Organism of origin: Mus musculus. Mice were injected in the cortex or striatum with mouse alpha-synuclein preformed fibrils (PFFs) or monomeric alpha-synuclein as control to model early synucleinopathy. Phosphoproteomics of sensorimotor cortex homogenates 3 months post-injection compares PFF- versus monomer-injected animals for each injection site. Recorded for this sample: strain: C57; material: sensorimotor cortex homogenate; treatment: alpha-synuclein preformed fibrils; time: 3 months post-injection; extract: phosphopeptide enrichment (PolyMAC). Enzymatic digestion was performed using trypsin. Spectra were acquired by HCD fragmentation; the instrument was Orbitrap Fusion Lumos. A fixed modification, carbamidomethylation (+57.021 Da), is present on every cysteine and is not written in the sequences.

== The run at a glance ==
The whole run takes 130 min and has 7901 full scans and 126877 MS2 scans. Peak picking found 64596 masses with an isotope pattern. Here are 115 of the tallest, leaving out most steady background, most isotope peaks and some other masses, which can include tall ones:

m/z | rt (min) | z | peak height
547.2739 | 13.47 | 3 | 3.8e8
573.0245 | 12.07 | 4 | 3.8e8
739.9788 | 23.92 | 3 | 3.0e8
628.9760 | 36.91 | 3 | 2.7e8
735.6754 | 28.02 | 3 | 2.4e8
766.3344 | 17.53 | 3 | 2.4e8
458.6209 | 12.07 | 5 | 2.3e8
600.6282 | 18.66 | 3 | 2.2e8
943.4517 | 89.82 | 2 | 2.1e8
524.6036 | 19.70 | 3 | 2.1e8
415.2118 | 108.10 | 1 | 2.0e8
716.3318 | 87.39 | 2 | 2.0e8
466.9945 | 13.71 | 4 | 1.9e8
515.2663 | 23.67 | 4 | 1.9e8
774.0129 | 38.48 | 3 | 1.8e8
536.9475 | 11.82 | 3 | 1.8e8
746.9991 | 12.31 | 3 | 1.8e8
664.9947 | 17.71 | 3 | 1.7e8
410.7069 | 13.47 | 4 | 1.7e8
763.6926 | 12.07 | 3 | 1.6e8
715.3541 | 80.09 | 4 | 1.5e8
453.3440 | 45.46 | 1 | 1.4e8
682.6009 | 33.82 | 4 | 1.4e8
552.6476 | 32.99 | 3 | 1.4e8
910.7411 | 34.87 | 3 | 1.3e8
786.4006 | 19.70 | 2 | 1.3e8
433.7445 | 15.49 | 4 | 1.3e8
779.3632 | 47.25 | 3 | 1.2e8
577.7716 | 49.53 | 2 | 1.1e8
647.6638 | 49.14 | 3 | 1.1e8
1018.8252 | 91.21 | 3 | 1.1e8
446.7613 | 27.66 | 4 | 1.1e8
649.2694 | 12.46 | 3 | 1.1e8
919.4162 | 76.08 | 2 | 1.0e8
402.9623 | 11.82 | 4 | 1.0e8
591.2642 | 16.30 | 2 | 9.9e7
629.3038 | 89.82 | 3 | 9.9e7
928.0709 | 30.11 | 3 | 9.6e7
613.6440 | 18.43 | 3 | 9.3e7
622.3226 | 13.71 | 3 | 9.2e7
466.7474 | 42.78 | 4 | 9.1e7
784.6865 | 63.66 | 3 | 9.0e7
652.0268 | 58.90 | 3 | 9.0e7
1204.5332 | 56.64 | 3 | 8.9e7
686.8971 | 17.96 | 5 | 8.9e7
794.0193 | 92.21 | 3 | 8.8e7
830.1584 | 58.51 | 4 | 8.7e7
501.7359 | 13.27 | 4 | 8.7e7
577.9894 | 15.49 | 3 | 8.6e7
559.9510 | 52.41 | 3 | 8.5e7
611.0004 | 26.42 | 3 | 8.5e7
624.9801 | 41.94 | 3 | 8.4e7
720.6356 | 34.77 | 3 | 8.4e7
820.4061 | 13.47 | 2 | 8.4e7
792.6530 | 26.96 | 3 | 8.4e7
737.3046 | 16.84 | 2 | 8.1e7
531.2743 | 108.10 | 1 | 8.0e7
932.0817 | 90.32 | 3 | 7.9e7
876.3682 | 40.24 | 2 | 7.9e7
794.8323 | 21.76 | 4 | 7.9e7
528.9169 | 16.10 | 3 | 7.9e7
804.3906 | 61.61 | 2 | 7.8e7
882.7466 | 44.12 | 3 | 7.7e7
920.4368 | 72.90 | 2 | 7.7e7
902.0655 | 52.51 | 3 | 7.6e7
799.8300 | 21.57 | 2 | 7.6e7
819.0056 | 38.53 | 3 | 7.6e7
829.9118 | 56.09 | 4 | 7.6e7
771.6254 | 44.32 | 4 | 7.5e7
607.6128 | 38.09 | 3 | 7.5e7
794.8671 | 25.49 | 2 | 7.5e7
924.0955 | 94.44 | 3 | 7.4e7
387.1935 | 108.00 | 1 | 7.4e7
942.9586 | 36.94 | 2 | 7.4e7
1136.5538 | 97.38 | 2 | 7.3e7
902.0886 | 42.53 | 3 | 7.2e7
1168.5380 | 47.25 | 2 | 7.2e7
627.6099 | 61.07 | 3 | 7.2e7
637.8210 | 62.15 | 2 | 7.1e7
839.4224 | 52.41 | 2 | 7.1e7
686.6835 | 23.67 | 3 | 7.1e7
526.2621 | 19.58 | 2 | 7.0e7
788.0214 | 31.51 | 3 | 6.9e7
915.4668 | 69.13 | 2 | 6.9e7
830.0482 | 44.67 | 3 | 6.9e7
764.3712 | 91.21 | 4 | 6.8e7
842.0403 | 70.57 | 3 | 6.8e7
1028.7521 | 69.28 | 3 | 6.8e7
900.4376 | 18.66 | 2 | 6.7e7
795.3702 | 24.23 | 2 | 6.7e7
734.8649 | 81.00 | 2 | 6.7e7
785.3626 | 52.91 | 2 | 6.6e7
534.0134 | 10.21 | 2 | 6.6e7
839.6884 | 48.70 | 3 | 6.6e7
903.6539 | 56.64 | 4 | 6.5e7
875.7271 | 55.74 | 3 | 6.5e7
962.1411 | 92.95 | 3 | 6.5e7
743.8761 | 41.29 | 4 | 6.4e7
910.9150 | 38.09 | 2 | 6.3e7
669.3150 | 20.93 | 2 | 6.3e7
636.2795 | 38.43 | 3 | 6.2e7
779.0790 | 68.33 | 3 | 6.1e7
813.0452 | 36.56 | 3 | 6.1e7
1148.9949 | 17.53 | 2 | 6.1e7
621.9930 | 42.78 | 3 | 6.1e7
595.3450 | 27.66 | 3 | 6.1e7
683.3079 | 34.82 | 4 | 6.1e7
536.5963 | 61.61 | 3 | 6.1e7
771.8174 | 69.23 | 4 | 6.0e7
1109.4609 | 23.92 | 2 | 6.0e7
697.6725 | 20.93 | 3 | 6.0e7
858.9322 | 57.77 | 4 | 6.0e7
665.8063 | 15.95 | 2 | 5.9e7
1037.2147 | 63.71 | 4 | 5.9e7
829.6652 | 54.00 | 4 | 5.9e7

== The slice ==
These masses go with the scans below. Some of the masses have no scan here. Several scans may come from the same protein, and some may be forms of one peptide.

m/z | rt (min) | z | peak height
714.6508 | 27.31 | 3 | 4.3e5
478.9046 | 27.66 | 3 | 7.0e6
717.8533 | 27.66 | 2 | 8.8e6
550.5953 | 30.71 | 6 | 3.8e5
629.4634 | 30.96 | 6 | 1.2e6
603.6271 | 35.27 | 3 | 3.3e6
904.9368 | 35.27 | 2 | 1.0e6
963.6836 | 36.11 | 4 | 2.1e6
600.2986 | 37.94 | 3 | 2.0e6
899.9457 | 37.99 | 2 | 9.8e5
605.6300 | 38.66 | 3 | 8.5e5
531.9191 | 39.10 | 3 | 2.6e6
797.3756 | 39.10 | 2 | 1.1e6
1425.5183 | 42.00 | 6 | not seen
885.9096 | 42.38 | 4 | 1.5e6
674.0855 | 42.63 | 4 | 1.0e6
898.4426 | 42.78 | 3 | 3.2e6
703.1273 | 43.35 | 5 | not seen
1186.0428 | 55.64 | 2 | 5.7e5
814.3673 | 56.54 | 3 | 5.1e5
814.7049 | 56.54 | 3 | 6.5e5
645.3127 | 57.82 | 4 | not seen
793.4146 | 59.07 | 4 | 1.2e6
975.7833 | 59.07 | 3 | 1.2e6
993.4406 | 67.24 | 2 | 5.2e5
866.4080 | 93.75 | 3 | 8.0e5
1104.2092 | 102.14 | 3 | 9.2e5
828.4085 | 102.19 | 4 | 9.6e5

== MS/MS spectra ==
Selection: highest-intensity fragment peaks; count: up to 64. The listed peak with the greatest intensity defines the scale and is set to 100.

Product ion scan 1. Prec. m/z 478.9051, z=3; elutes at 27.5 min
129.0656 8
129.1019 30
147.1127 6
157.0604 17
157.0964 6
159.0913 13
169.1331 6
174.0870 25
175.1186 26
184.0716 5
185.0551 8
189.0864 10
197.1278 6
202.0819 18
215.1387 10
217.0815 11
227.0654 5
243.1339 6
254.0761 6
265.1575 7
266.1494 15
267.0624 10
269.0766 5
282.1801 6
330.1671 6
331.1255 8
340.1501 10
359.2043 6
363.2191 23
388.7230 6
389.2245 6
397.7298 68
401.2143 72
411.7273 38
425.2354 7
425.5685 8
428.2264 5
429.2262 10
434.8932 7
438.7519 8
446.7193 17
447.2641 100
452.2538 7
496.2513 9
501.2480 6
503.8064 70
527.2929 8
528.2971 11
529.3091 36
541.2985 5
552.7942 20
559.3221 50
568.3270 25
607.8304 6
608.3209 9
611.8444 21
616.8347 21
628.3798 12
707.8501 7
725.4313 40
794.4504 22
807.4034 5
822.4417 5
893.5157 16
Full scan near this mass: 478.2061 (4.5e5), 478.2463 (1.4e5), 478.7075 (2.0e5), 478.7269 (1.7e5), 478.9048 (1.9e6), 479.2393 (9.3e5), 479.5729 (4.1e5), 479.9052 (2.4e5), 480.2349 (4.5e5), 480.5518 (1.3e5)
Proposed sequence: NSELVS[Phospho]PVKPER (99%)
From: G protein-regulated inducer of neurite outgrowth 1 (Gprin1, Q3UNH4)
Fragment matches:
175.1186  y1
401.2143  y3
529.3091  y4
265.1575  y4^2
628.3798  y5
725.4313  y6
363.2191  y6^2
446.7193  y7^2
496.2513  y8^2
552.7942  y9^2
202.0819  b2
331.1255  b3
794.4504  y7-H3PO4
397.7298  y7-H3PO4^2
893.5157  y8-H3PO4
447.2641  y8-H3PO4^2
503.8064  y9-H3PO4^2
568.3270  y10-H3PO4^2
611.8444  y11-H3PO4^2
184.0716  b2-H2O
185.0551  b2-NH3
174.0870  a2
169.1331  int(PV-CO)
189.0864  int(SE-CO)
197.1278  int(PV)
215.1387  int(EL-CO)
217.0815  int(SE)
243.1339  int(EL)
330.1671  int(SEL)

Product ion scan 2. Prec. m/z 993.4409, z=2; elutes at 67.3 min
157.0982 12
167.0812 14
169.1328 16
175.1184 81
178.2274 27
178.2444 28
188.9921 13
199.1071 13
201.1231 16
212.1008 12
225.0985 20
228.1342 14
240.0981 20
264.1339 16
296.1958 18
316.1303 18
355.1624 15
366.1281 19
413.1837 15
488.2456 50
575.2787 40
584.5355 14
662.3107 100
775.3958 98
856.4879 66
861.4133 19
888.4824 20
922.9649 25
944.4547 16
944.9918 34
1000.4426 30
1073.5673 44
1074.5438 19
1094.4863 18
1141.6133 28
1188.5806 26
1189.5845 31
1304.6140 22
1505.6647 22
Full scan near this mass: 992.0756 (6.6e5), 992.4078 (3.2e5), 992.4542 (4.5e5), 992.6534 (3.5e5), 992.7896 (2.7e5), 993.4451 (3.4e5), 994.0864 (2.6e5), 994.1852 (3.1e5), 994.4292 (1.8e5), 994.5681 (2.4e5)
Proposed sequence: LLS[Phospho]SSDDDANILSSPTDR (55%); LLSS[Phospho]SDDDANILSSPTDR (35%); LLSSS[Phospho]DDDANILSSPTDR (10%)
The site of the modification is ambiguous.
From: Mediator of RNA polymerase II transcription subunit 24 (Med24, Q99K74)
Fragment matches (best match):
175.1184  y1
488.2456  y4
575.2787  y5
662.3107  y6
775.3958  y7
888.4824  y8
1073.5673  y10
1188.5806  y11
1505.6647  y14
296.1958  b3-H3PO4
944.4547  precursor-H3PO4^2
199.1071  int(PT)
201.1231  int(LS)
228.1342  int(NI)
1189.5845  y11 13C

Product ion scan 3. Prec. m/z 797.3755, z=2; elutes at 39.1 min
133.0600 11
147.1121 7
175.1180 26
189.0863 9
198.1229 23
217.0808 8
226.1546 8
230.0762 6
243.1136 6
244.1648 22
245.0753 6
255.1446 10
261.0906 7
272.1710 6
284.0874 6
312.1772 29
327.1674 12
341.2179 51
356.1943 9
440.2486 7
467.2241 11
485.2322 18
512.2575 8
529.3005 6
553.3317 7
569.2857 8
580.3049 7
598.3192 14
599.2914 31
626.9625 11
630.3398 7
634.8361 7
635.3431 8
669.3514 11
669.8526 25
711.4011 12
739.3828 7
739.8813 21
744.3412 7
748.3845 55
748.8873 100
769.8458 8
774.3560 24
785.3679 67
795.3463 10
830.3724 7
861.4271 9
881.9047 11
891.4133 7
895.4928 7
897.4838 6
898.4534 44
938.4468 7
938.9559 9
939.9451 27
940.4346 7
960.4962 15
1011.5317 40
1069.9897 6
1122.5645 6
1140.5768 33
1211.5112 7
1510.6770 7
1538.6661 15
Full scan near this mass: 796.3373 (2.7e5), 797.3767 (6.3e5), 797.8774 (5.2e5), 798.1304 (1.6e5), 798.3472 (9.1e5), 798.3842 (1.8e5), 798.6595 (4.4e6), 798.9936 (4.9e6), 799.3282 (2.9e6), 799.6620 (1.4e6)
Proposed sequence: TGS[Phospho]KELLWSAEHR (85%); T[Phospho]GSKELLWSAEHR (15%)
The site of the modification is ambiguous.
From: PEX5-related protein (Pex5l, Q8C437)
Fragment matches (best match):
175.1180  y1
312.1772  y2
512.2575  y4
599.2914  y5
785.3679  y6
898.4534  y7
1011.5317  y8
1140.5768  y9
634.8361  y10^2
1122.5645  y9-H2O
669.3514  y11-H3PO4^2
356.1943  b4-H3PO4
485.2322  b5-H3PO4
598.3192  b6-H3PO4
711.4011  b7-H3PO4
897.4838  b8-H3PO4
748.3845  precursor-H3PO4^2
635.3431  y10^2 13C
748.8873  precursor-H3PO4^2 13C

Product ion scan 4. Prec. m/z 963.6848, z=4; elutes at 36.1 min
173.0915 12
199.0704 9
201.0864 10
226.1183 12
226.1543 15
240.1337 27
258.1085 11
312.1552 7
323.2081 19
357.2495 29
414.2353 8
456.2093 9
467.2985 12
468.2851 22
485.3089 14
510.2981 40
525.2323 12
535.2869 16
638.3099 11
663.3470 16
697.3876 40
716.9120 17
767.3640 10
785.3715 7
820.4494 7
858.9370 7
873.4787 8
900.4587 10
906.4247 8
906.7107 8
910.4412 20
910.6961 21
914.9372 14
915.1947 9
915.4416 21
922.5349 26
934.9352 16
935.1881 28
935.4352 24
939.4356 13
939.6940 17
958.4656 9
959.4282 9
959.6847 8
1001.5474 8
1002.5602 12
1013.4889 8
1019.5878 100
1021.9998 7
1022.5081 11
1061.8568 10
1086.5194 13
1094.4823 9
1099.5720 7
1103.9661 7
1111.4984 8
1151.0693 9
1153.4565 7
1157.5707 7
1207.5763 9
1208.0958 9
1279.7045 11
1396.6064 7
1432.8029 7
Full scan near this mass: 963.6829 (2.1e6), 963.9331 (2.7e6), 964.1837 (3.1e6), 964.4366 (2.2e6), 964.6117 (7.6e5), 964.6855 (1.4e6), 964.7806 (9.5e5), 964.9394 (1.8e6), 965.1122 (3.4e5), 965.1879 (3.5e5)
Proposed sequence: ES[Phospho]EKSLENETLNKEEDCHS[Phospho]PTSKPPKPDQPLK (40%); ESEKS[Phospho]LENETLNKEEDCHS[Phospho]PTSKPPKPDQPLK (35%); ESEKSLENET[Phospho]LNKEEDCHS[Phospho]PTSKPPKPDQPLK (10%)
The site of the modification is ambiguous.
From: Eukaryotic translation initiation factor 4B (Eif4b, Q8BGD9)
Fragment matches (best match):
357.2495  y3
485.3089  y4
697.3876  y6
922.5349  y8
1019.5878  y9
510.2981  y9^2
1432.8029  y13
716.9120  y13^2
467.2985  y4-H2O
468.2851  y4-NH3
1002.5602  y9-NH3
1021.9998  y18-H3PO4^2
1086.5194  y19-H3PO4^2
199.0704  b2-H3PO4
456.2093  b4-H3PO4
785.3715  b7-H3PO4
959.4282  precursor-NH3^4
323.2081  int(KPP)
414.2353  int(PTSK)
535.2869  int(PPKPD)
663.3470  int(PPKPDQ)
959.6847  precursor-NH3^4 13C
1022.5081  y18-H3PO4^2 13C

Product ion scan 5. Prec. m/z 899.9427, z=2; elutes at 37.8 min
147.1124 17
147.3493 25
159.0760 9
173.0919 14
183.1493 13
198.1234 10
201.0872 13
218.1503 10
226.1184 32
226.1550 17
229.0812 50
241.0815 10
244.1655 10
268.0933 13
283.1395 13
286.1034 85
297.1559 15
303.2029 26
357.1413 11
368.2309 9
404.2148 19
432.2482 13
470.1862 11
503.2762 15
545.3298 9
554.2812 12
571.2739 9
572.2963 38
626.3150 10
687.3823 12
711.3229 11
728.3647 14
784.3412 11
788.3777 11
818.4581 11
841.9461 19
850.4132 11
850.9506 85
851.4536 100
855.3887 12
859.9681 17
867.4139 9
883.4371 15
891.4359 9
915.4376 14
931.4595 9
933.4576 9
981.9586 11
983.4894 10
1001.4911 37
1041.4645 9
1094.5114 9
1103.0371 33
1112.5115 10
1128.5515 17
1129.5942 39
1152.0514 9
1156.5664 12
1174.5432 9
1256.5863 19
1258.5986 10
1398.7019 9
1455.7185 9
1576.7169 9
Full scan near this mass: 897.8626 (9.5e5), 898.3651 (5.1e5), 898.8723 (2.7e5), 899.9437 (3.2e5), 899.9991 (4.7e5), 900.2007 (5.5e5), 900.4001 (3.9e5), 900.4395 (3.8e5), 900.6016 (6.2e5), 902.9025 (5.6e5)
Proposed sequence: RMSKS[Phospho]PVDSSVLEGVK (99%)
From: PEX5-related protein (Pex5l, Q8C437)
Fragment matches:
147.1124  y1
303.2029  y3
432.2482  y4
545.3298  y5
818.4581  y8
1129.5942  y11
503.2762  b4
572.2963  b5-H3PO4
883.4371  b8-H3PO4
1156.5664  b11-H3PO4
1398.7019  b13-H3PO4
1455.7185  b14-H3PO4
728.3647  b14-H3PO4^2
850.9506  precursor-H3PO4^2
891.4359  precursor-NH3^2
851.4536  precursor-H3PO4^2 13C

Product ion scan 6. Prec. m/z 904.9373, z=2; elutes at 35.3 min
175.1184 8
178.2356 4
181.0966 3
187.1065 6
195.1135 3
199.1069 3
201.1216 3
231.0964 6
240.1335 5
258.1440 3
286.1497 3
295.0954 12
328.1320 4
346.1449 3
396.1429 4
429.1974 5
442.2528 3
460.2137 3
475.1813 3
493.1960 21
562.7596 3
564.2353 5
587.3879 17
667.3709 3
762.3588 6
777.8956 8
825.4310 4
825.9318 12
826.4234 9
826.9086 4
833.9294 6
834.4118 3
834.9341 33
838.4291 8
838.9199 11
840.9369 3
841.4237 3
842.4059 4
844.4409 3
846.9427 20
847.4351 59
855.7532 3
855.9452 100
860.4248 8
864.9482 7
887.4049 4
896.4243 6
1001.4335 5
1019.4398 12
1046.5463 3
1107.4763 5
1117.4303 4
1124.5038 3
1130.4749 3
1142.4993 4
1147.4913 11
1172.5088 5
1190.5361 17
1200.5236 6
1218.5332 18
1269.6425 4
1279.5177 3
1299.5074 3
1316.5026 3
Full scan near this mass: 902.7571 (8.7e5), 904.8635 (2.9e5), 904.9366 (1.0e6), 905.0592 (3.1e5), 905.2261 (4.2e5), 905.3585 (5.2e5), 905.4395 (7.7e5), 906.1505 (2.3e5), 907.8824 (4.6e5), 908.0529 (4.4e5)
Proposed sequence: RERPGS[Phospho]TGEGDLVSLR (85%)
From: G protein-regulated inducer of neurite outgrowth 1 (Gprin1, Q3UNH4)
Fragment matches:
175.1184  y1
587.3879  y5
1046.5463  y10
762.3588  y14^2
286.1497  b2
442.2528  b3
1107.4763  b10
1269.6425  y13-H3PO4
777.8956  y15-H3PO4^2
1124.5038  b11-H3PO4
562.7596  b11-H3PO4^2
855.9452  precursor-H3PO4^2
896.4243  precursor-NH3^2

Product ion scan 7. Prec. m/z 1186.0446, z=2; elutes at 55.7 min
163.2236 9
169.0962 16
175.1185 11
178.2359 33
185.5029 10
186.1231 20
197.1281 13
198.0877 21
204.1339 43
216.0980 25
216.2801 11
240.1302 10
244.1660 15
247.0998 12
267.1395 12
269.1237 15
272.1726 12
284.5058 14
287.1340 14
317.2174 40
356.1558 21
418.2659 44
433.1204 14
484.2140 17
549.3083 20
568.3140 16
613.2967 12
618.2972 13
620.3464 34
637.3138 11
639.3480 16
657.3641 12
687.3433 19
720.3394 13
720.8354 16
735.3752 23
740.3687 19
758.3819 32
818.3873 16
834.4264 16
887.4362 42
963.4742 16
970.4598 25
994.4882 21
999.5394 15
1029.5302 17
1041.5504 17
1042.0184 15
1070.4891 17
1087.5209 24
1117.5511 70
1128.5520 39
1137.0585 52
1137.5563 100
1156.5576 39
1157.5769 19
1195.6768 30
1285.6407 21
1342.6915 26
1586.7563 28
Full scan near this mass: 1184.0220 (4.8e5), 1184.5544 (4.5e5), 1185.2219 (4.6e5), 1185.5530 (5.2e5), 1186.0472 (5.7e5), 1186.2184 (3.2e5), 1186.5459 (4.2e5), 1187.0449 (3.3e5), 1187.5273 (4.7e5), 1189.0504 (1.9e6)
Proposed sequence: AGSASQGKAETVS[Phospho]PGEVDAMTLGK (98%)
From: G protein-regulated inducer of neurite outgrowth 1 (Gprin1, Q3UNH4)
Fragment matches:
204.1339  y2
317.2174  y3
418.2659  y4
549.3083  y5
620.3464  y6
735.3752  y7
834.4264  y8
963.4742  y9
1117.5511  y11
216.0980  b3
287.1340  b4
687.3433  b8
758.3819  b9
887.4362  b10
1087.5209  b12
186.1231  y2-H2O
1285.6407  y13-H3PO4
1586.7563  y16-H3PO4
1029.5302  y21-H3PO4^2
198.0877  b3-H2O
269.1237  b4-H2O
356.1558  b5-H2O
484.2140  b6-H2O
740.3687  b9-H2O
970.4598  b11-H2O
1156.5576  b13-H3PO4
720.3394  b16-H3PO4^2
1137.0585  precursor-H3PO4^2
720.8354  b16-H3PO4^2 13C
1137.5563  precursor-H3PO4^2 13C

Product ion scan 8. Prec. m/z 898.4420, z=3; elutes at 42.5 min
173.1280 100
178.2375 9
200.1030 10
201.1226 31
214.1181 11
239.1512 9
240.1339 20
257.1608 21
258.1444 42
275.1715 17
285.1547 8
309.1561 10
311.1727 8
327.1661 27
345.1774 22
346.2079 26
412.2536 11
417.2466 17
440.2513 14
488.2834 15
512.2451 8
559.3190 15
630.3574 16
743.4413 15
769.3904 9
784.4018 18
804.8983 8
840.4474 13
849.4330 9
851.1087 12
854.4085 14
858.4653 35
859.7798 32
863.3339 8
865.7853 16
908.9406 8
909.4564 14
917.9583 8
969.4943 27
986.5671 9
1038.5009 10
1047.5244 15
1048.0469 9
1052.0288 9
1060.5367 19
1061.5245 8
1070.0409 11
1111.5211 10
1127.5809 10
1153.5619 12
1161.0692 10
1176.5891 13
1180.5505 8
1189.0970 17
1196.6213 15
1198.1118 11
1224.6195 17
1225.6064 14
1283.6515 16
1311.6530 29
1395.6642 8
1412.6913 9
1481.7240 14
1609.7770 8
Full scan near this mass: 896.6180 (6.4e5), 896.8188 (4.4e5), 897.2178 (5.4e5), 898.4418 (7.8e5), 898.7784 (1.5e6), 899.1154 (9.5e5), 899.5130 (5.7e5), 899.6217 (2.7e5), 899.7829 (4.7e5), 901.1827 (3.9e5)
Proposed sequence: SIGSLPEREPSASTS[Phospho]QKDLAAAAAQK (85%); SIGSLPEREPSAST[Phospho]SQKDLAAAAAQK (10%)
The site of the modification is ambiguous.
From: G protein-regulated inducer of neurite outgrowth 1 (Gprin1, Q3UNH4)
Fragment matches (best match):
275.1715  y2
346.2079  y3
417.2466  y4
488.2834  y5
559.3190  y6
630.3574  y7
743.4413  y8
858.4653  y9
986.5671  y10
201.1226  b2
258.1444  b3
345.1774  b4
840.4474  b8
969.4943  b9
1224.6195  b12
1311.6530  b13
1412.6913  b14
257.1608  y2-H2O
854.4085  y17-NH3^2
1198.1118  y24-H3PO4^2
240.1339  b3-H2O
327.1661  b4-H2O
440.2513  b5-H2O
1395.6642  b14-NH3
1481.7240  b15-H3PO4
1609.7770  b16-H3PO4
173.1280  a2
1196.6213  a12
1283.6515  a13
865.7853  precursor-H3PO4^3
200.1030  int(AQ)
214.1181  int(AAA)
285.1547  int(AAAA)
512.2451  int(PERE)

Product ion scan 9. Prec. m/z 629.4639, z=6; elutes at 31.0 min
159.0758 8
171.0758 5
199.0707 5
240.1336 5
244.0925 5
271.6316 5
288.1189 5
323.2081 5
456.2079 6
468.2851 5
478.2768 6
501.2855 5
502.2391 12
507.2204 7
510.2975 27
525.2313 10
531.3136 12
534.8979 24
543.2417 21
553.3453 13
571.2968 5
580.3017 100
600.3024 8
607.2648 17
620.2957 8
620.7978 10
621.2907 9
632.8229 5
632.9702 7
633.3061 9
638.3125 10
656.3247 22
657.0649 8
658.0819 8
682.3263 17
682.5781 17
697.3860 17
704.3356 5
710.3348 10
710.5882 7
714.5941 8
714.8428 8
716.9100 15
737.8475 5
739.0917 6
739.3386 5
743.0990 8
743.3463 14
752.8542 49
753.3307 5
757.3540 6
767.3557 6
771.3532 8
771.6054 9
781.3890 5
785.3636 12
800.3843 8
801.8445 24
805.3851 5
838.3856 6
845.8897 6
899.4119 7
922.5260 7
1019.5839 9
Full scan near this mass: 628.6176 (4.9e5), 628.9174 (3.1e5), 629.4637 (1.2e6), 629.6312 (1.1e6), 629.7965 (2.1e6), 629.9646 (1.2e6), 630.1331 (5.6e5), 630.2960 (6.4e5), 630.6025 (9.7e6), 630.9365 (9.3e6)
Proposed sequence: ESEKSLENETLNKEEDCHS[Phospho]PTSKPPKPDQPLK (25%); ES[Phospho]EKSLENETLNKEEDCHSPTSKPPKPDQPLK (15%); ESEKS[Phospho]LENETLNKEEDCHSPTSKPPKPDQPLK (10%); ESEKSLENET[Phospho]LNKEEDCHSPTSKPPKPDQPLK (5%)
The site of the modification is ambiguous.
From: Eukaryotic translation initiation factor 4B (Eif4b, Q8BGD9), if the peptide is right
Fragment matches (best match):
697.3860  y6
922.5260  y8
1019.5839  y9
510.2975  y9^2
716.9100  y13^2
478.2768  y13^3
632.9702  y16^3
468.2851  y4-NH3
501.2855  y9-H2O^2
199.0707  b2-H2O
456.2079  b4-H2O
543.2417  b5-H2O
656.3247  b6-H2O
785.3636  b7-H2O
899.4119  b8-H2O
743.3463  b13-NH3^2
323.2081  int(KPP)
633.3061  y16^3 13C

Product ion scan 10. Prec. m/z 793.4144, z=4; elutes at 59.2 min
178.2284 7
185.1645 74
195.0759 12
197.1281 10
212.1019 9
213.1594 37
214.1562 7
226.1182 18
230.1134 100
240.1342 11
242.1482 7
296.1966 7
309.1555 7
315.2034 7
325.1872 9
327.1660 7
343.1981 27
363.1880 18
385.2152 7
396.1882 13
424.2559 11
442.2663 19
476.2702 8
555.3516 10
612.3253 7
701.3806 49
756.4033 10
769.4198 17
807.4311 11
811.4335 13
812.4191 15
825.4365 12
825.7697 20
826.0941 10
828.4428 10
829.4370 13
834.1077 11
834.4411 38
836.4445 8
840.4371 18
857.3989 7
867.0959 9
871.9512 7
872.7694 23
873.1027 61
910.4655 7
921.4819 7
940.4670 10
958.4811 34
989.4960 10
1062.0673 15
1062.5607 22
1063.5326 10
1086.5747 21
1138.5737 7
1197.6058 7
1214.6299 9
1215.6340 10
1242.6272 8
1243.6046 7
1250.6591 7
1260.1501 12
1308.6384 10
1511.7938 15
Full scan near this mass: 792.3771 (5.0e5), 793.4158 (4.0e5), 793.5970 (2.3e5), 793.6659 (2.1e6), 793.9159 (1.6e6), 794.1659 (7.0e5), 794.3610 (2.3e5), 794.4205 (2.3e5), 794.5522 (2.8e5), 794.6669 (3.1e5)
Proposed sequence: VITQIPGATS[Phospho]PGKVETPSLQKEQPQLSEK (80%); VITQIPGAT[Phospho]SPGKVETPSLQKEQPQLSEK (10%)
The site of the modification is ambiguous.
From: G protein-regulated inducer of neurite outgrowth 1 (Gprin1, Q3UNH4)
Fragment matches (best match):
363.1880  y3
476.2702  y4
701.3806  y6
829.4370  y7
958.4811  y8
1086.5747  y9
1214.6299  y10
1511.7938  y13
756.4033  y13^2
1062.0673  y19^2
1308.6384  y24^2
872.7694  y24^3
910.4655  y25^3
213.1594  b2
442.2663  b4
555.3516  b5
811.4335  y7-H2O
812.4191  y7-NH3
940.4670  y8-H2O
1197.6058  y10-NH3
296.1966  b3-H2O
424.2559  b4-H2O
185.1645  a2
212.1019  int(TQ-H2O)
214.1562  int(QI-CO)
226.1182  int(QP)
230.1134  int(TQ)
242.1482  int(QI)
325.1872  int(ITQ-H2O)
327.1660  int(PGAT)
343.1981  int(ITQ)
873.1027  y24^3 13C
1062.5607  y19^2 13C
1215.6340  y10 13C

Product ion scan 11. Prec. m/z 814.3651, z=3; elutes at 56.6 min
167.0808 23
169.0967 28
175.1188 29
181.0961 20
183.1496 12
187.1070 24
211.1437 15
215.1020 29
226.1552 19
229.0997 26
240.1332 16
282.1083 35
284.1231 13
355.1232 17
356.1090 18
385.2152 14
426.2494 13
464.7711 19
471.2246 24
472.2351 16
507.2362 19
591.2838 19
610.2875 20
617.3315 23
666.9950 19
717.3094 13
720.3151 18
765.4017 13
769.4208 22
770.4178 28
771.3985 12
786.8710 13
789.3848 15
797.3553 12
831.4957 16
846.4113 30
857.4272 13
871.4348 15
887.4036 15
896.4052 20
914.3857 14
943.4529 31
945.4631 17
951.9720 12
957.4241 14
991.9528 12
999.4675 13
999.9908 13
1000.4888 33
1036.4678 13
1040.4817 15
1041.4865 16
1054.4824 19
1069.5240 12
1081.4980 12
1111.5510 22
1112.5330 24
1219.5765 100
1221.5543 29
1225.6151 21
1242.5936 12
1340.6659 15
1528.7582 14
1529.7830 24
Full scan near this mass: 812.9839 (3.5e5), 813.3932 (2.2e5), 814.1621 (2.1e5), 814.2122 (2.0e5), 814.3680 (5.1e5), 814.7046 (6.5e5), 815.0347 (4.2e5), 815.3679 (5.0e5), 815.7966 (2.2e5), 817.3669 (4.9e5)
Proposed sequence: VDMPCSSKVDIVS[Phospho]PGGDNAGSLR (75%)
From: G protein-regulated inducer of neurite outgrowth 1 (Gprin1, Q3UNH4), if the peptide is right
Fragment matches:
175.1188  y1
617.3315  y6
789.3848  y8
846.4113  y9
943.4529  y10
472.2351  y10^2
215.1020  b2
1111.5510  y12-H3PO4
187.1070  a2

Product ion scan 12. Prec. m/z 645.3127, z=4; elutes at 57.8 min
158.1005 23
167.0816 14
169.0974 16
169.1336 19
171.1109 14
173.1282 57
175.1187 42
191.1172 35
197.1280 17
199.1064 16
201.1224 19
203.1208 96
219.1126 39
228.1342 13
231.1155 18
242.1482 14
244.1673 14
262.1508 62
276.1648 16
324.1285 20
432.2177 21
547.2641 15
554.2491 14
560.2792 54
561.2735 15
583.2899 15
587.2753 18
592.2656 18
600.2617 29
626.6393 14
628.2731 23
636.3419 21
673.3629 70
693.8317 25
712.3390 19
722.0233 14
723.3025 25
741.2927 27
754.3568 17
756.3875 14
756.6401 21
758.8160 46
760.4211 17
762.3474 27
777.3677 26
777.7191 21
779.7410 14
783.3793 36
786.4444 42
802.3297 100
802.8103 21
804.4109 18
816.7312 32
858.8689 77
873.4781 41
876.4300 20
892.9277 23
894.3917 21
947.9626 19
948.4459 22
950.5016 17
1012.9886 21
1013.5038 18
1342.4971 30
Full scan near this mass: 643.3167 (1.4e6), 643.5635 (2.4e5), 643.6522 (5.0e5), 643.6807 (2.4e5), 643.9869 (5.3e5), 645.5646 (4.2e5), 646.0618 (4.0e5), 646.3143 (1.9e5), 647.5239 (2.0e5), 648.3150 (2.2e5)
Proposed sequence: MVADHLQFLHSECHSIIQQER (99%)
From: Cullin-2 (Cul2, Q9D4H8)
Fragment matches:
175.1187  y1
432.2177  y3
560.2792  y4
673.3629  y5
786.4444  y6
873.4781  y7
693.8317  y11^2
762.3474  y12^2
1012.9886  y16^2
783.3793  y19^3
231.1155  b2
777.3677  b7-H2O
203.1208  a2
324.1285  int(ADH)

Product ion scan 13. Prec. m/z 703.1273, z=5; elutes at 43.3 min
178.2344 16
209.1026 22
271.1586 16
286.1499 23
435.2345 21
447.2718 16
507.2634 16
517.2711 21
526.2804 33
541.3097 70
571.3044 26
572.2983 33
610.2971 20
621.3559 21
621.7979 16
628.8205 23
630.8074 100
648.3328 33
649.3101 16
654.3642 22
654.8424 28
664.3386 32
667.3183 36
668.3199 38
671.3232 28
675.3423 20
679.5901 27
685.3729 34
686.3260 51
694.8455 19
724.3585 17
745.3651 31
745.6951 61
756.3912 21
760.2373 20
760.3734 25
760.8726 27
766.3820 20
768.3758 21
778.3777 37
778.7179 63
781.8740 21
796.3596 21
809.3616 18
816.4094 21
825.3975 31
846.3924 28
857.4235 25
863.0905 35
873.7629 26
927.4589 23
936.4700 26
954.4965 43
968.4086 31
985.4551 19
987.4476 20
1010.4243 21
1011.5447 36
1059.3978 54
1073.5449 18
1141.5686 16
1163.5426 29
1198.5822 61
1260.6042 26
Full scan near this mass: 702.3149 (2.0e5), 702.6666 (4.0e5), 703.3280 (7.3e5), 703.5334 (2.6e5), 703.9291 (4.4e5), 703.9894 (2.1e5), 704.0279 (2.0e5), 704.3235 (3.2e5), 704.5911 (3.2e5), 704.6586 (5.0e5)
Proposed sequence: ERPGS[Phospho]TGEGDLVSLRENDMKPPDNTDSASTKK (60%); ERPGST[Phospho]GEGDLVSLRENDMKPPDNTDSASTKK (25%); ERPGSTGEGDLVS[Phospho]LRENDMKPPDNTDSASTKK (5%)
The site of the modification is ambiguous.
From: G protein-regulated inducer of neurite outgrowth 1 (Gprin1, Q3UNH4)
Fragment matches (best match):
621.3559  y6
1163.5426  y11
1260.6042  y12
630.8074  y12^2
694.8455  y13^2
760.3734  y14^2
745.3651  y20^3
778.3777  y21^3
286.1499  b2
621.7979  y12-H2O^2
610.2971  b6-H3PO4
667.3183  b7-H3PO4
796.3596  b8-H3PO4
968.4086  b10-H3PO4
809.3616  b15-NH3^2
745.6951  y20^3 13C
760.8726  y14^2 13C
778.7179  y21^3 13C

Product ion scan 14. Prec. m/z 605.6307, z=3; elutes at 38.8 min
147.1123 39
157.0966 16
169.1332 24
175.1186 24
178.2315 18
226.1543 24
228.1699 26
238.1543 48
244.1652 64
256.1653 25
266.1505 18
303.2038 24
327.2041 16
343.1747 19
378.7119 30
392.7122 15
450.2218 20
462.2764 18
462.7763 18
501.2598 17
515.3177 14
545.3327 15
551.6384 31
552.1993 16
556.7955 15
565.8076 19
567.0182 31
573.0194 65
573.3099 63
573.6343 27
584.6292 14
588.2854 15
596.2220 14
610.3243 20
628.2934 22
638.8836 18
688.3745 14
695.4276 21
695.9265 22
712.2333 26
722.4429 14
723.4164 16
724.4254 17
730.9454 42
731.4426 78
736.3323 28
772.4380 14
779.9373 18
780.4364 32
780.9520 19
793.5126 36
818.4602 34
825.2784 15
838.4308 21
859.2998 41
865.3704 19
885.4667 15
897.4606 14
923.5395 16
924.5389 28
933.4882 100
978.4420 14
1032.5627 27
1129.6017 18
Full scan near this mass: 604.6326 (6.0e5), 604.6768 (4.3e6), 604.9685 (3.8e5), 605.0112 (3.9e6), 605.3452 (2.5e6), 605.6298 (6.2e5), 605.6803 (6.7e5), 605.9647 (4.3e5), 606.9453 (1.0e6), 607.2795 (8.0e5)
Relative to scan 5, this peptide measures about 16.00 Da heavier. The peaks in common include that scan's y1, y3, y5, y8 and y11.
Proposed sequence: RM[Oxidation]S[Phospho]KSPVDSSVLEGVK (55%); RM[Oxidation]SKS[Phospho]PVDSSVLEGVK (45%)
The site of the modification is ambiguous.
From: PEX5-related protein (Pex5l, Q8C437)
Fragment matches (best match):
147.1123  y1
303.2038  y3
545.3327  y5
731.4426  y7
818.4602  y8
933.4882  y9
1032.5627  y10
1129.6017  y11
228.1699  y2-H2O
556.7955  y11-NH3^2
501.2598  b4-H3PO4
588.2854  b5-H3PO4
343.1747  b6-H3PO4^2
865.3704  b7-NH3
392.7122  b7-H3PO4^2
450.2218  b8-H3PO4^2

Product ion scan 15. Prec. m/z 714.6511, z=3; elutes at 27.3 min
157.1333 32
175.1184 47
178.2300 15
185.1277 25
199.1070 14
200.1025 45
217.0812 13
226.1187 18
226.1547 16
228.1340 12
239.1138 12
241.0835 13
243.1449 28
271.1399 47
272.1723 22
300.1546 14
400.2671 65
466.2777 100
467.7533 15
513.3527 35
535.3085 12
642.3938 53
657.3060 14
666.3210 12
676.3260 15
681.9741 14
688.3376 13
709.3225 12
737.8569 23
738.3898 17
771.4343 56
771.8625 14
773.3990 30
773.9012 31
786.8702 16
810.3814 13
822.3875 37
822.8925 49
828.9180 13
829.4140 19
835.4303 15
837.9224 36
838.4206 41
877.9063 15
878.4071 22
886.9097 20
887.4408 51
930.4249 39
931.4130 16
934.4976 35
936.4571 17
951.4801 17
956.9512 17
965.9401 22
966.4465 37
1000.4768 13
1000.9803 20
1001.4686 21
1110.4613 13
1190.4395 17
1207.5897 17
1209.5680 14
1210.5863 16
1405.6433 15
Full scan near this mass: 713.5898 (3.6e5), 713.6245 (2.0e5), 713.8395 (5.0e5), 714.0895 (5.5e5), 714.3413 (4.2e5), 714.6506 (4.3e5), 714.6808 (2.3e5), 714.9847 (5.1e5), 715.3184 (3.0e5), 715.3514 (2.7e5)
Proposed sequence: IASETHS[Phospho]EGSEYEELPKR (90%); IASETHSEGS[Phospho]EYEELPKR (5%)
The site of the modification is ambiguous.
From: Proline-rich coiled-coil 2B (Prrc2b, F8WHT3)
Fragment matches (best match):
175.1184  y1
400.2671  y3
513.3527  y4
642.3938  y5
771.4343  y6
934.4976  y7
467.7533  y7^2
1207.5897  y10
185.1277  b2
1405.6433  y12-H3PO4
771.8625  y13-H3PO4^2
822.3875  y14-H3PO4^2
886.9097  y15-H3PO4^2
930.4249  y16-H3PO4^2
965.9401  y17-H3PO4^2
1110.4613  b11-H3PO4
1190.4395  b11-H2O
157.1333  a2
822.8925  y14-H3PO4^2 13C
966.4465  y17-H3PO4^2 13C

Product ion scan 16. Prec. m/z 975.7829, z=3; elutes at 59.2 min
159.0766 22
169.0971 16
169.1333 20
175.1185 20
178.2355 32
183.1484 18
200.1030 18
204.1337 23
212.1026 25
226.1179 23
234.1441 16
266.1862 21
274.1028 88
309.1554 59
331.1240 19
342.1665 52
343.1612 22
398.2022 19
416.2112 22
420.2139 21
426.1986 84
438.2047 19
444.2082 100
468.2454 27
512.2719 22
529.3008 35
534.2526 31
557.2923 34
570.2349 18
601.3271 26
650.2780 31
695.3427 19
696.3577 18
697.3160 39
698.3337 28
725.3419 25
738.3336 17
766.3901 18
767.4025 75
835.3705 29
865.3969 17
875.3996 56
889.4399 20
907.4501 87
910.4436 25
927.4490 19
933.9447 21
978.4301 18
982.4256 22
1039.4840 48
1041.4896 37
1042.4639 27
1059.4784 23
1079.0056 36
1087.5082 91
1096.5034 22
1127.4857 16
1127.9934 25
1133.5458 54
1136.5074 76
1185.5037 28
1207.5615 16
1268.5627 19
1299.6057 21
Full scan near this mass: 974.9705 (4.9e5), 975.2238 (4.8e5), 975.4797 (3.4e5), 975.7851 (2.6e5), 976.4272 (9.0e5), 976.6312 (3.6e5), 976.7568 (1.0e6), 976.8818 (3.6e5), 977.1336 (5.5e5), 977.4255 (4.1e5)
Proposed sequence: not identified

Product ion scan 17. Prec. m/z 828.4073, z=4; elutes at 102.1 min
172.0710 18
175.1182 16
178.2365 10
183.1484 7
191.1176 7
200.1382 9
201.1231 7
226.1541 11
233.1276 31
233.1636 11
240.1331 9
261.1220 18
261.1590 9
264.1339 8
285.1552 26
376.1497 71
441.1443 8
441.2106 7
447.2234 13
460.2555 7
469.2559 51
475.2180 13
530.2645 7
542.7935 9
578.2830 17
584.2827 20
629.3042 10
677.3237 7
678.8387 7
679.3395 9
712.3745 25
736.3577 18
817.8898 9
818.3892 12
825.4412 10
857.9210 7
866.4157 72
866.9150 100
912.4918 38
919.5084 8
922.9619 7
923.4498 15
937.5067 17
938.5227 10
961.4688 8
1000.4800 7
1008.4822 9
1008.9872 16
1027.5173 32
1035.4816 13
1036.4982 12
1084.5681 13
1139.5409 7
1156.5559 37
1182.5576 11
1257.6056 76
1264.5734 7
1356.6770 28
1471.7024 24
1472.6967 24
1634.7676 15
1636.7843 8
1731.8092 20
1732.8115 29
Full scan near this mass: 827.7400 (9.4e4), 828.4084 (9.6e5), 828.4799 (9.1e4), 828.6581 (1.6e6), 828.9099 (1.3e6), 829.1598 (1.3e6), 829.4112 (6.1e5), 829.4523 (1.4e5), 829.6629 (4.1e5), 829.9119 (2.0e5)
Proposed sequence: LPKS[Phospho]PPYTAFLGNLPYDVTEDSIKDFFR (90%); LPKSPPYT[Phospho]AFLGNLPYDVTEDSIKDFFR (5%)
The site of the modification is ambiguous.
From: Eukaryotic translation initiation factor 4B (Eif4b, Q8BGD9)
Fragment matches (best match):
175.1182  y1
469.2559  y3
584.2827  y4
712.3745  y5
912.4918  y7
1027.5173  y8
1156.5559  y9
1257.6056  y10
629.3042  y10^2
1356.6770  y11
678.8387  y11^2
1471.7024  y12
736.3577  y12^2
1634.7676  y13
817.8898  y13^2
1731.8092  y14
866.4157  y14^2
922.9619  y15^2
1008.4822  y17^2
1035.4816  b9
1182.5576  b10
1139.5409  y9-NH3
937.5067  b9-H3PO4
1084.5681  b10-H3PO4
542.7935  b10-H3PO4^2
183.1484  a2
172.0710  int(GN)
201.1231  int(VT)
226.1541  int(PK)
233.1276  int(PY-CO)
233.1636  int(FL-CO)
261.1220  int(PY)
261.1590  int(FL)
285.1552  int(LGN)
376.1497  int(PYD)
475.2180  int(PYDV)
677.3237  int(PPYTAF)
679.3395  y11^2 13C
818.3892  y13^2 13C
866.9150  y14^2 13C
1008.9872  y17^2 13C
1472.6967  y12 13C
1732.8115  y14 13C

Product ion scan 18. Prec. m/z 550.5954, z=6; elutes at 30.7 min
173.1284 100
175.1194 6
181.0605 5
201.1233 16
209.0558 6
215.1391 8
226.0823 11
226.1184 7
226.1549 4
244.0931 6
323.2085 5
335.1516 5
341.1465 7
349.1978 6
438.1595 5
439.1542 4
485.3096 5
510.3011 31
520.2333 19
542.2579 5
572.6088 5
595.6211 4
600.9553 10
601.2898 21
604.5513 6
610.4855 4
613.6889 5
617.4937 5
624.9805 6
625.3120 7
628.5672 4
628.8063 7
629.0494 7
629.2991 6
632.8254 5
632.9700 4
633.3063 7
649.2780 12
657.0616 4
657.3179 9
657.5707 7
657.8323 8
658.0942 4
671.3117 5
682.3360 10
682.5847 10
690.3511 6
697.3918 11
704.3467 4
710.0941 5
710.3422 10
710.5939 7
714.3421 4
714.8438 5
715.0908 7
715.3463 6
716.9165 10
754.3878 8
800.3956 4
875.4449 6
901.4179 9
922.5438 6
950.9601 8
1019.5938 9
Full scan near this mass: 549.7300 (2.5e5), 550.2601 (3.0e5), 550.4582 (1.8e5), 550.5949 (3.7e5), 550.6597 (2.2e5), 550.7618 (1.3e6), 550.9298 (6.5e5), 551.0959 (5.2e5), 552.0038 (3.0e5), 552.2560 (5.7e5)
Proposed sequence: SLENETLNKEEDCHS[Phospho]PTSKPPKPDQPLK (70%); SLENET[Phospho]LNKEEDCHSPTSKPPKPDQPLK (10%)
The site of the modification is ambiguous.
From: Eukaryotic translation initiation factor 4B (Eif4b, Q8BGD9)
Fragment matches (best match):
485.3096  y4
697.3918  y6
349.1978  y6^2
922.5438  y8
1019.5938  y9
510.3011  y9^2
716.9165  y13^2
800.3956  y14^2
632.9700  y16^3
671.3117  y17^3
714.3421  y18^3
201.1233  b2
901.4179  b8
173.1284  a2
323.2085  int(KPP)
341.1465  int(PDQ)
633.3063  y16^3 13C

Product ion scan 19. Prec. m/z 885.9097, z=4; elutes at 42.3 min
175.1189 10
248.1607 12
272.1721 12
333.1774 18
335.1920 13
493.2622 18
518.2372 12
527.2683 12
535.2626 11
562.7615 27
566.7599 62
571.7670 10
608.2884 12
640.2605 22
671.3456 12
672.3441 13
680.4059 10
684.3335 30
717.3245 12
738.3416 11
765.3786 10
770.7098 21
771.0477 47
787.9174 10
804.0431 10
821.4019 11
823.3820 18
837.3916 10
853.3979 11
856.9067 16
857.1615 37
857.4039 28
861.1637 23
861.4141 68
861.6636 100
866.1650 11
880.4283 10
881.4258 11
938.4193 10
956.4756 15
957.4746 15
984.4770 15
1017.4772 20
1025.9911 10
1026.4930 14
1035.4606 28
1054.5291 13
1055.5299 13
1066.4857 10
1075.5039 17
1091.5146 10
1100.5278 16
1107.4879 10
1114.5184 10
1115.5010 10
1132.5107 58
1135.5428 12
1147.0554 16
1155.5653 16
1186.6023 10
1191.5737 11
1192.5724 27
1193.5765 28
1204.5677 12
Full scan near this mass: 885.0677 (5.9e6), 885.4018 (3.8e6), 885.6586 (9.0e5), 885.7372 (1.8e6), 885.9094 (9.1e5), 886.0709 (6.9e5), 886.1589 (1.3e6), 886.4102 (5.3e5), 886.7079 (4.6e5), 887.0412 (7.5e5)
Proposed sequence: RERPGS[Phospho]TGEGDLVSLRENDMKPPDNTDSASTK via the M+1 peak (70%); RERPGST[Phospho]GEGDLVSLRENDMKPPDNTDSASTK via the M+1 peak (10%); RERPGSTGEGDLVS[Phospho]LRENDMKPPDNTDSASTK via the M+1 peak (5%)
The site of the modification is ambiguous.
From: G protein-regulated inducer of neurite outgrowth 1 (Gprin1, Q3UNH4)
Fragment matches (best match):
248.1607  y2
335.1920  y3
493.2622  y5
608.2884  y6
823.3820  y8
938.4193  y9
1035.4606  y10
518.2372  y10^2
1132.5107  y11
566.7599  y11^2
1017.4772  b18^2
1204.5677  b21^2
1115.5010  y11-NH3
333.1774  b6-H3PO4^2
562.7615  b11-H3PO4^2
1025.9911  b19-H3PO4^2
1066.4857  b19-NH3^2
1091.5146  b20-H3PO4^2
1155.5653  b21-H3PO4^2
861.1637  precursor-H3PO4^4
640.2605  int(PPDNTD)
861.4141  precursor-H3PO4^4 13C
861.6636  precursor-H3PO4^4 13C2
1026.4930  b19-H3PO4^2 13C

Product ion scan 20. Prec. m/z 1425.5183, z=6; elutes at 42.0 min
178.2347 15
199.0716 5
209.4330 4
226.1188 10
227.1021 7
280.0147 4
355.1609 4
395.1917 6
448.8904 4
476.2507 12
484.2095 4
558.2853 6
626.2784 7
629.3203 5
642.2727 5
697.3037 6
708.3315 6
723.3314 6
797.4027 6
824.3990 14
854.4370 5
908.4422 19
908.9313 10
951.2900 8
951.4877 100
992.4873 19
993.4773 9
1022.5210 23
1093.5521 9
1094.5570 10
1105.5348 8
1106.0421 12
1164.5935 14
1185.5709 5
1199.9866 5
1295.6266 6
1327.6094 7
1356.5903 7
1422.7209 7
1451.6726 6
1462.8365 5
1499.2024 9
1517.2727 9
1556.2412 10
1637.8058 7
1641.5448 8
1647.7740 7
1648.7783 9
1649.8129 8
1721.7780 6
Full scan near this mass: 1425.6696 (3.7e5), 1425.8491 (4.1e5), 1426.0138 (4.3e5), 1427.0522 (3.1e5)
Proposed sequence: no confident match

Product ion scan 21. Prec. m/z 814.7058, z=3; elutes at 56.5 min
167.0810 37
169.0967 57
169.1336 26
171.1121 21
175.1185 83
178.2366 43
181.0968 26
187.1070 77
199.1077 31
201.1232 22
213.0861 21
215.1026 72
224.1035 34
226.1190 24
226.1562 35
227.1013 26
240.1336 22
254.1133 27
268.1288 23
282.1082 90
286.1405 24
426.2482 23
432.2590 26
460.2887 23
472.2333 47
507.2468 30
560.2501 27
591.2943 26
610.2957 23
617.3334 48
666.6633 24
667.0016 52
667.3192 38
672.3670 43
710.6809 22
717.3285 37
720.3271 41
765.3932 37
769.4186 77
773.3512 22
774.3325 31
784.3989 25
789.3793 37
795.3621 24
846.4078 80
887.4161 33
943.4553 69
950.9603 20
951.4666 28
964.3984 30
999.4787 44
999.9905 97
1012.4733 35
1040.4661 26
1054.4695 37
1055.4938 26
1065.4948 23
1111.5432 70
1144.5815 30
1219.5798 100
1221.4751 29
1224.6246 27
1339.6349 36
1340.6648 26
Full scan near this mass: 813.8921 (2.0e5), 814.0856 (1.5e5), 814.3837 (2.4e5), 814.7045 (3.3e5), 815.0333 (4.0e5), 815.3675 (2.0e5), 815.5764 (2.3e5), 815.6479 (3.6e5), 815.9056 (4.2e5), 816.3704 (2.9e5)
Proposed sequence: VDMPCSSKVDIVS[Phospho]PGGDNAGSLR via the M+1 peak (99%)
From: G protein-regulated inducer of neurite outgrowth 1 (Gprin1, Q3UNH4)
Fragment matches:
175.1185  y1
432.2590  y4
617.3334  y6
789.3793  y8
846.4078  y9
943.4553  y10
472.2333  y10^2
215.1026  b2
560.2501  b10^2
1012.4733  y11-H3PO4
1111.5432  y12-H3PO4
1224.6246  y13-H3PO4
1339.6349  y14-H3PO4
950.9603  y19-H3PO4^2
999.4787  y20-H3PO4^2
187.1070  a2
951.4666  y19-H3PO4^2 13C

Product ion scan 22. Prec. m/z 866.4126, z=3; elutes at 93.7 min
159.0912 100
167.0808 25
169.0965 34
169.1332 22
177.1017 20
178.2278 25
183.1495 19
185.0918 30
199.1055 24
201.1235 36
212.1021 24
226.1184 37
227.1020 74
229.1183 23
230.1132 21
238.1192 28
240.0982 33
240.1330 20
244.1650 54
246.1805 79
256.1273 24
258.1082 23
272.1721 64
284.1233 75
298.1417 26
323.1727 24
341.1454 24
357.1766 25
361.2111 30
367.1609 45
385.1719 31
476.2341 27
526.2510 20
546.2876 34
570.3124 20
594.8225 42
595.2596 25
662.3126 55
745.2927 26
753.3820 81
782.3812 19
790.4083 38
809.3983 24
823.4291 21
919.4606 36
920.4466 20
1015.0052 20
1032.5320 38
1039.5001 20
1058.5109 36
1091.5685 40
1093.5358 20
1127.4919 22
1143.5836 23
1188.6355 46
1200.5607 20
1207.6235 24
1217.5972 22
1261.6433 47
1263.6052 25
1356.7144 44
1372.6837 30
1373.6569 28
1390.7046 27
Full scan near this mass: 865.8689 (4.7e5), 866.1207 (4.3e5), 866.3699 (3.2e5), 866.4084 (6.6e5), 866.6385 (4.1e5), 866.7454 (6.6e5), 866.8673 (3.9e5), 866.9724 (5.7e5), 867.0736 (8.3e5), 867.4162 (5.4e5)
Proposed sequence: GPETSS[Phospho]LDLDIQTQLEKWDDVK (65%); GPETS[Phospho]SLDLDIQTQLEKWDDVK (20%)
The site of the modification is ambiguous.
From: PEX5-related protein (Pex5l, Q8C437)
Fragment matches (best match):
246.1805  y2
361.2111  y3
476.2341  y4
662.3126  y5
790.4083  y6
919.4606  y7
1032.5320  y8
1261.6433  y10
809.3983  y13^2
284.1233  b3
385.1719  b4
1372.6837  y11-NH3
367.1609  b4-H2O
256.1273  a3
357.1766  a4
159.0912  Imm-W

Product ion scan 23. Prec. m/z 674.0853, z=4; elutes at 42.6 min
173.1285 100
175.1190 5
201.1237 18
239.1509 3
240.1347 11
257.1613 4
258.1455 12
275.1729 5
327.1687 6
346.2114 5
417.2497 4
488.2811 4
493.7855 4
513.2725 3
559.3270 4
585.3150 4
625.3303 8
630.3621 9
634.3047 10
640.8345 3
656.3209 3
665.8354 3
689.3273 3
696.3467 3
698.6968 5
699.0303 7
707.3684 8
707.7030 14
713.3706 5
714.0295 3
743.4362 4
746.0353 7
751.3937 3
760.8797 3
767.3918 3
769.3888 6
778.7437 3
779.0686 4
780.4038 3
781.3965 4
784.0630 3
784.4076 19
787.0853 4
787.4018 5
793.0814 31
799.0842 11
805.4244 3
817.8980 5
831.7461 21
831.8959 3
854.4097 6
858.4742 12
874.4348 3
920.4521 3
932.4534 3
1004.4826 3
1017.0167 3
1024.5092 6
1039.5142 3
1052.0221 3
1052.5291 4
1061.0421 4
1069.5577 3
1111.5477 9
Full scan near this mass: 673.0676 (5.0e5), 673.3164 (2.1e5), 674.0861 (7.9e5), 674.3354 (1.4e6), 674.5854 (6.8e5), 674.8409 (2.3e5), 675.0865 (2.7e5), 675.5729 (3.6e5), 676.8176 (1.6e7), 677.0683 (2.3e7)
Proposed sequence: SIGSLPEREPSAS[Phospho]TSQKDLAAAAAQK (25%); SIGSLPEREPSASTS[Phospho]QKDLAAAAAQK (20%); SIGSLPEREPS[Phospho]ASTSQKDLAAAAAQK (20%); SIGSLPEREPSAST[Phospho]SQKDLAAAAAQK (10%)
The site of the modification is ambiguous.
From: G protein-regulated inducer of neurite outgrowth 1 (Gprin1, Q3UNH4), if the peptide is right
Fragment matches (best match):
275.1729  y2
346.2114  y3
417.2497  y4
488.2811  y5
559.3270  y6
630.3621  y7
743.4362  y8
858.4742  y9
493.7855  y10^2
746.0353  y21^3
831.7461  y24^3
201.1237  b2
258.1455  b3
257.1613  y2-H2O
854.4097  y17-NH3^2
1069.5577  y21-H3PO4^2
240.1347  b3-H2O
327.1687  b4-H2O
173.1285  a2

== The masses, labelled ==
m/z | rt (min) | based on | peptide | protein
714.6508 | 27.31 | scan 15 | IASETHS[Phospho]EGSEYEELPKR (site uncertain) | Prrc2b
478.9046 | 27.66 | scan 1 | NSELVS[Phospho]PVKPER | Gprin1
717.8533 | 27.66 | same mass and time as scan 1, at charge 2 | NSELVS[Phospho]PVKPER | Gprin1
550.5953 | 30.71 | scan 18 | SLENETLNKEEDCHS[Phospho]PTSKPPKPDQPLK (site uncertain) | Eif4b
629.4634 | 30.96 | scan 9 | ESEKSLENETLNKEEDCHS[Phospho]PTSKPPKPDQPLK (only a guess) | Eif4b, if the peptide is right
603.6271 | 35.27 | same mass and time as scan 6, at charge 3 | RERPGS[Phospho]TGEGDLVSLR | Gprin1
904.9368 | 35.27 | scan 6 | RERPGS[Phospho]TGEGDLVSLR | Gprin1
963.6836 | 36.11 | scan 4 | ES[Phospho]EKSLENETLNKEEDCHS[Phospho]PTSKPPKPDQPLK (site uncertain) | Eif4b
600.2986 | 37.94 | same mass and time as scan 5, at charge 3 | RMSKS[Phospho]PVDSSVLEGVK | Pex5l
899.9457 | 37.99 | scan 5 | RMSKS[Phospho]PVDSSVLEGVK | Pex5l
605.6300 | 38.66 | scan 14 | RM[Oxidation]S[Phospho]KSPVDSSVLEGVK (site uncertain) | Pex5l
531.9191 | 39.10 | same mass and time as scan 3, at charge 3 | TGS[Phospho]KELLWSAEHR (site uncertain) | Pex5l
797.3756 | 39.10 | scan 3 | TGS[Phospho]KELLWSAEHR (site uncertain) | Pex5l
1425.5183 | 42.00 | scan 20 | no label | -
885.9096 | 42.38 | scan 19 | RERPGS[Phospho]TGEGDLVSLRENDMKPPDNTDSASTK via the M+1 peak (site uncertain) | Gprin1
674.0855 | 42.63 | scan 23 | SIGSLPEREPSAS[Phospho]TSQKDLAAAAAQK (only a guess) | Gprin1, if the peptide is right
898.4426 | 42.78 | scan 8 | SIGSLPEREPSASTS[Phospho]QKDLAAAAAQK (site uncertain) | Gprin1
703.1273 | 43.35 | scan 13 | ERPGS[Phospho]TGEGDLVSLRENDMKPPDNTDSASTKK (site uncertain) | Gprin1
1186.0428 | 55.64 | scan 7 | AGSASQGKAETVS[Phospho]PGEVDAMTLGK | Gprin1
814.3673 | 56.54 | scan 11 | VDMPCSSKVDIVS[Phospho]PGGDNAGSLR (uncertain) | Gprin1, if the peptide is right
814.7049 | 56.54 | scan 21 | VDMPCSSKVDIVS[Phospho]PGGDNAGSLR via the M+1 peak | Gprin1
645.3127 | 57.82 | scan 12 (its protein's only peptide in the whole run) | MVADHLQFLHSECHSIIQQER | Cul2 (rests on one peptide)
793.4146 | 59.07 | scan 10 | VITQIPGATS[Phospho]PGKVETPSLQKEQPQLSEK (site uncertain) | Gprin1
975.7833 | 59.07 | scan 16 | no label | -
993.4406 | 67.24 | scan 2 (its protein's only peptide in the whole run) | LLS[Phospho]SSDDDANILSSPTDR (site uncertain) | Med24 (rests on one peptide)
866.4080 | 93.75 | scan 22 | GPETSS[Phospho]LDLDIQTQLEKWDDVK (site uncertain) | Pex5l
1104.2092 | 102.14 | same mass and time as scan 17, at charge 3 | LPKS[Phospho]PPYTAFLGNLPYDVTEDSIKDFFR (site uncertain) | Eif4b
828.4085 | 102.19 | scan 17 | LPKS[Phospho]PPYTAFLGNLPYDVTEDSIKDFFR (site uncertain) | Eif4b

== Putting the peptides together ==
- Scans 1, 6, 7, 8, 10, 13, 19 and 21: 8 peptides of G protein-regulated inducer of neurite outgrowth 1 (Gprin1, Q3UNH4). These scans cover residues 170-192, 214-246, 364-375, 483-506, 567-595 and 665-690 of its 932 residues. Scans 11 and 23 may belong here too.
- Scans 3, 5, 14 and 22: 3 peptides of PEX5-related protein (Pex5l, Q8C437). These scans cover residues 101-122, 144-156 and 384-399 of its 567 residues.
- Scans 4, 17 and 18: 3 peptides of Eukaryotic translation initiation factor 4B (Eif4b, Q8BGD9). These scans cover residues 90-117 and 441-472 of its 611 residues. Scan 9 may belong here too.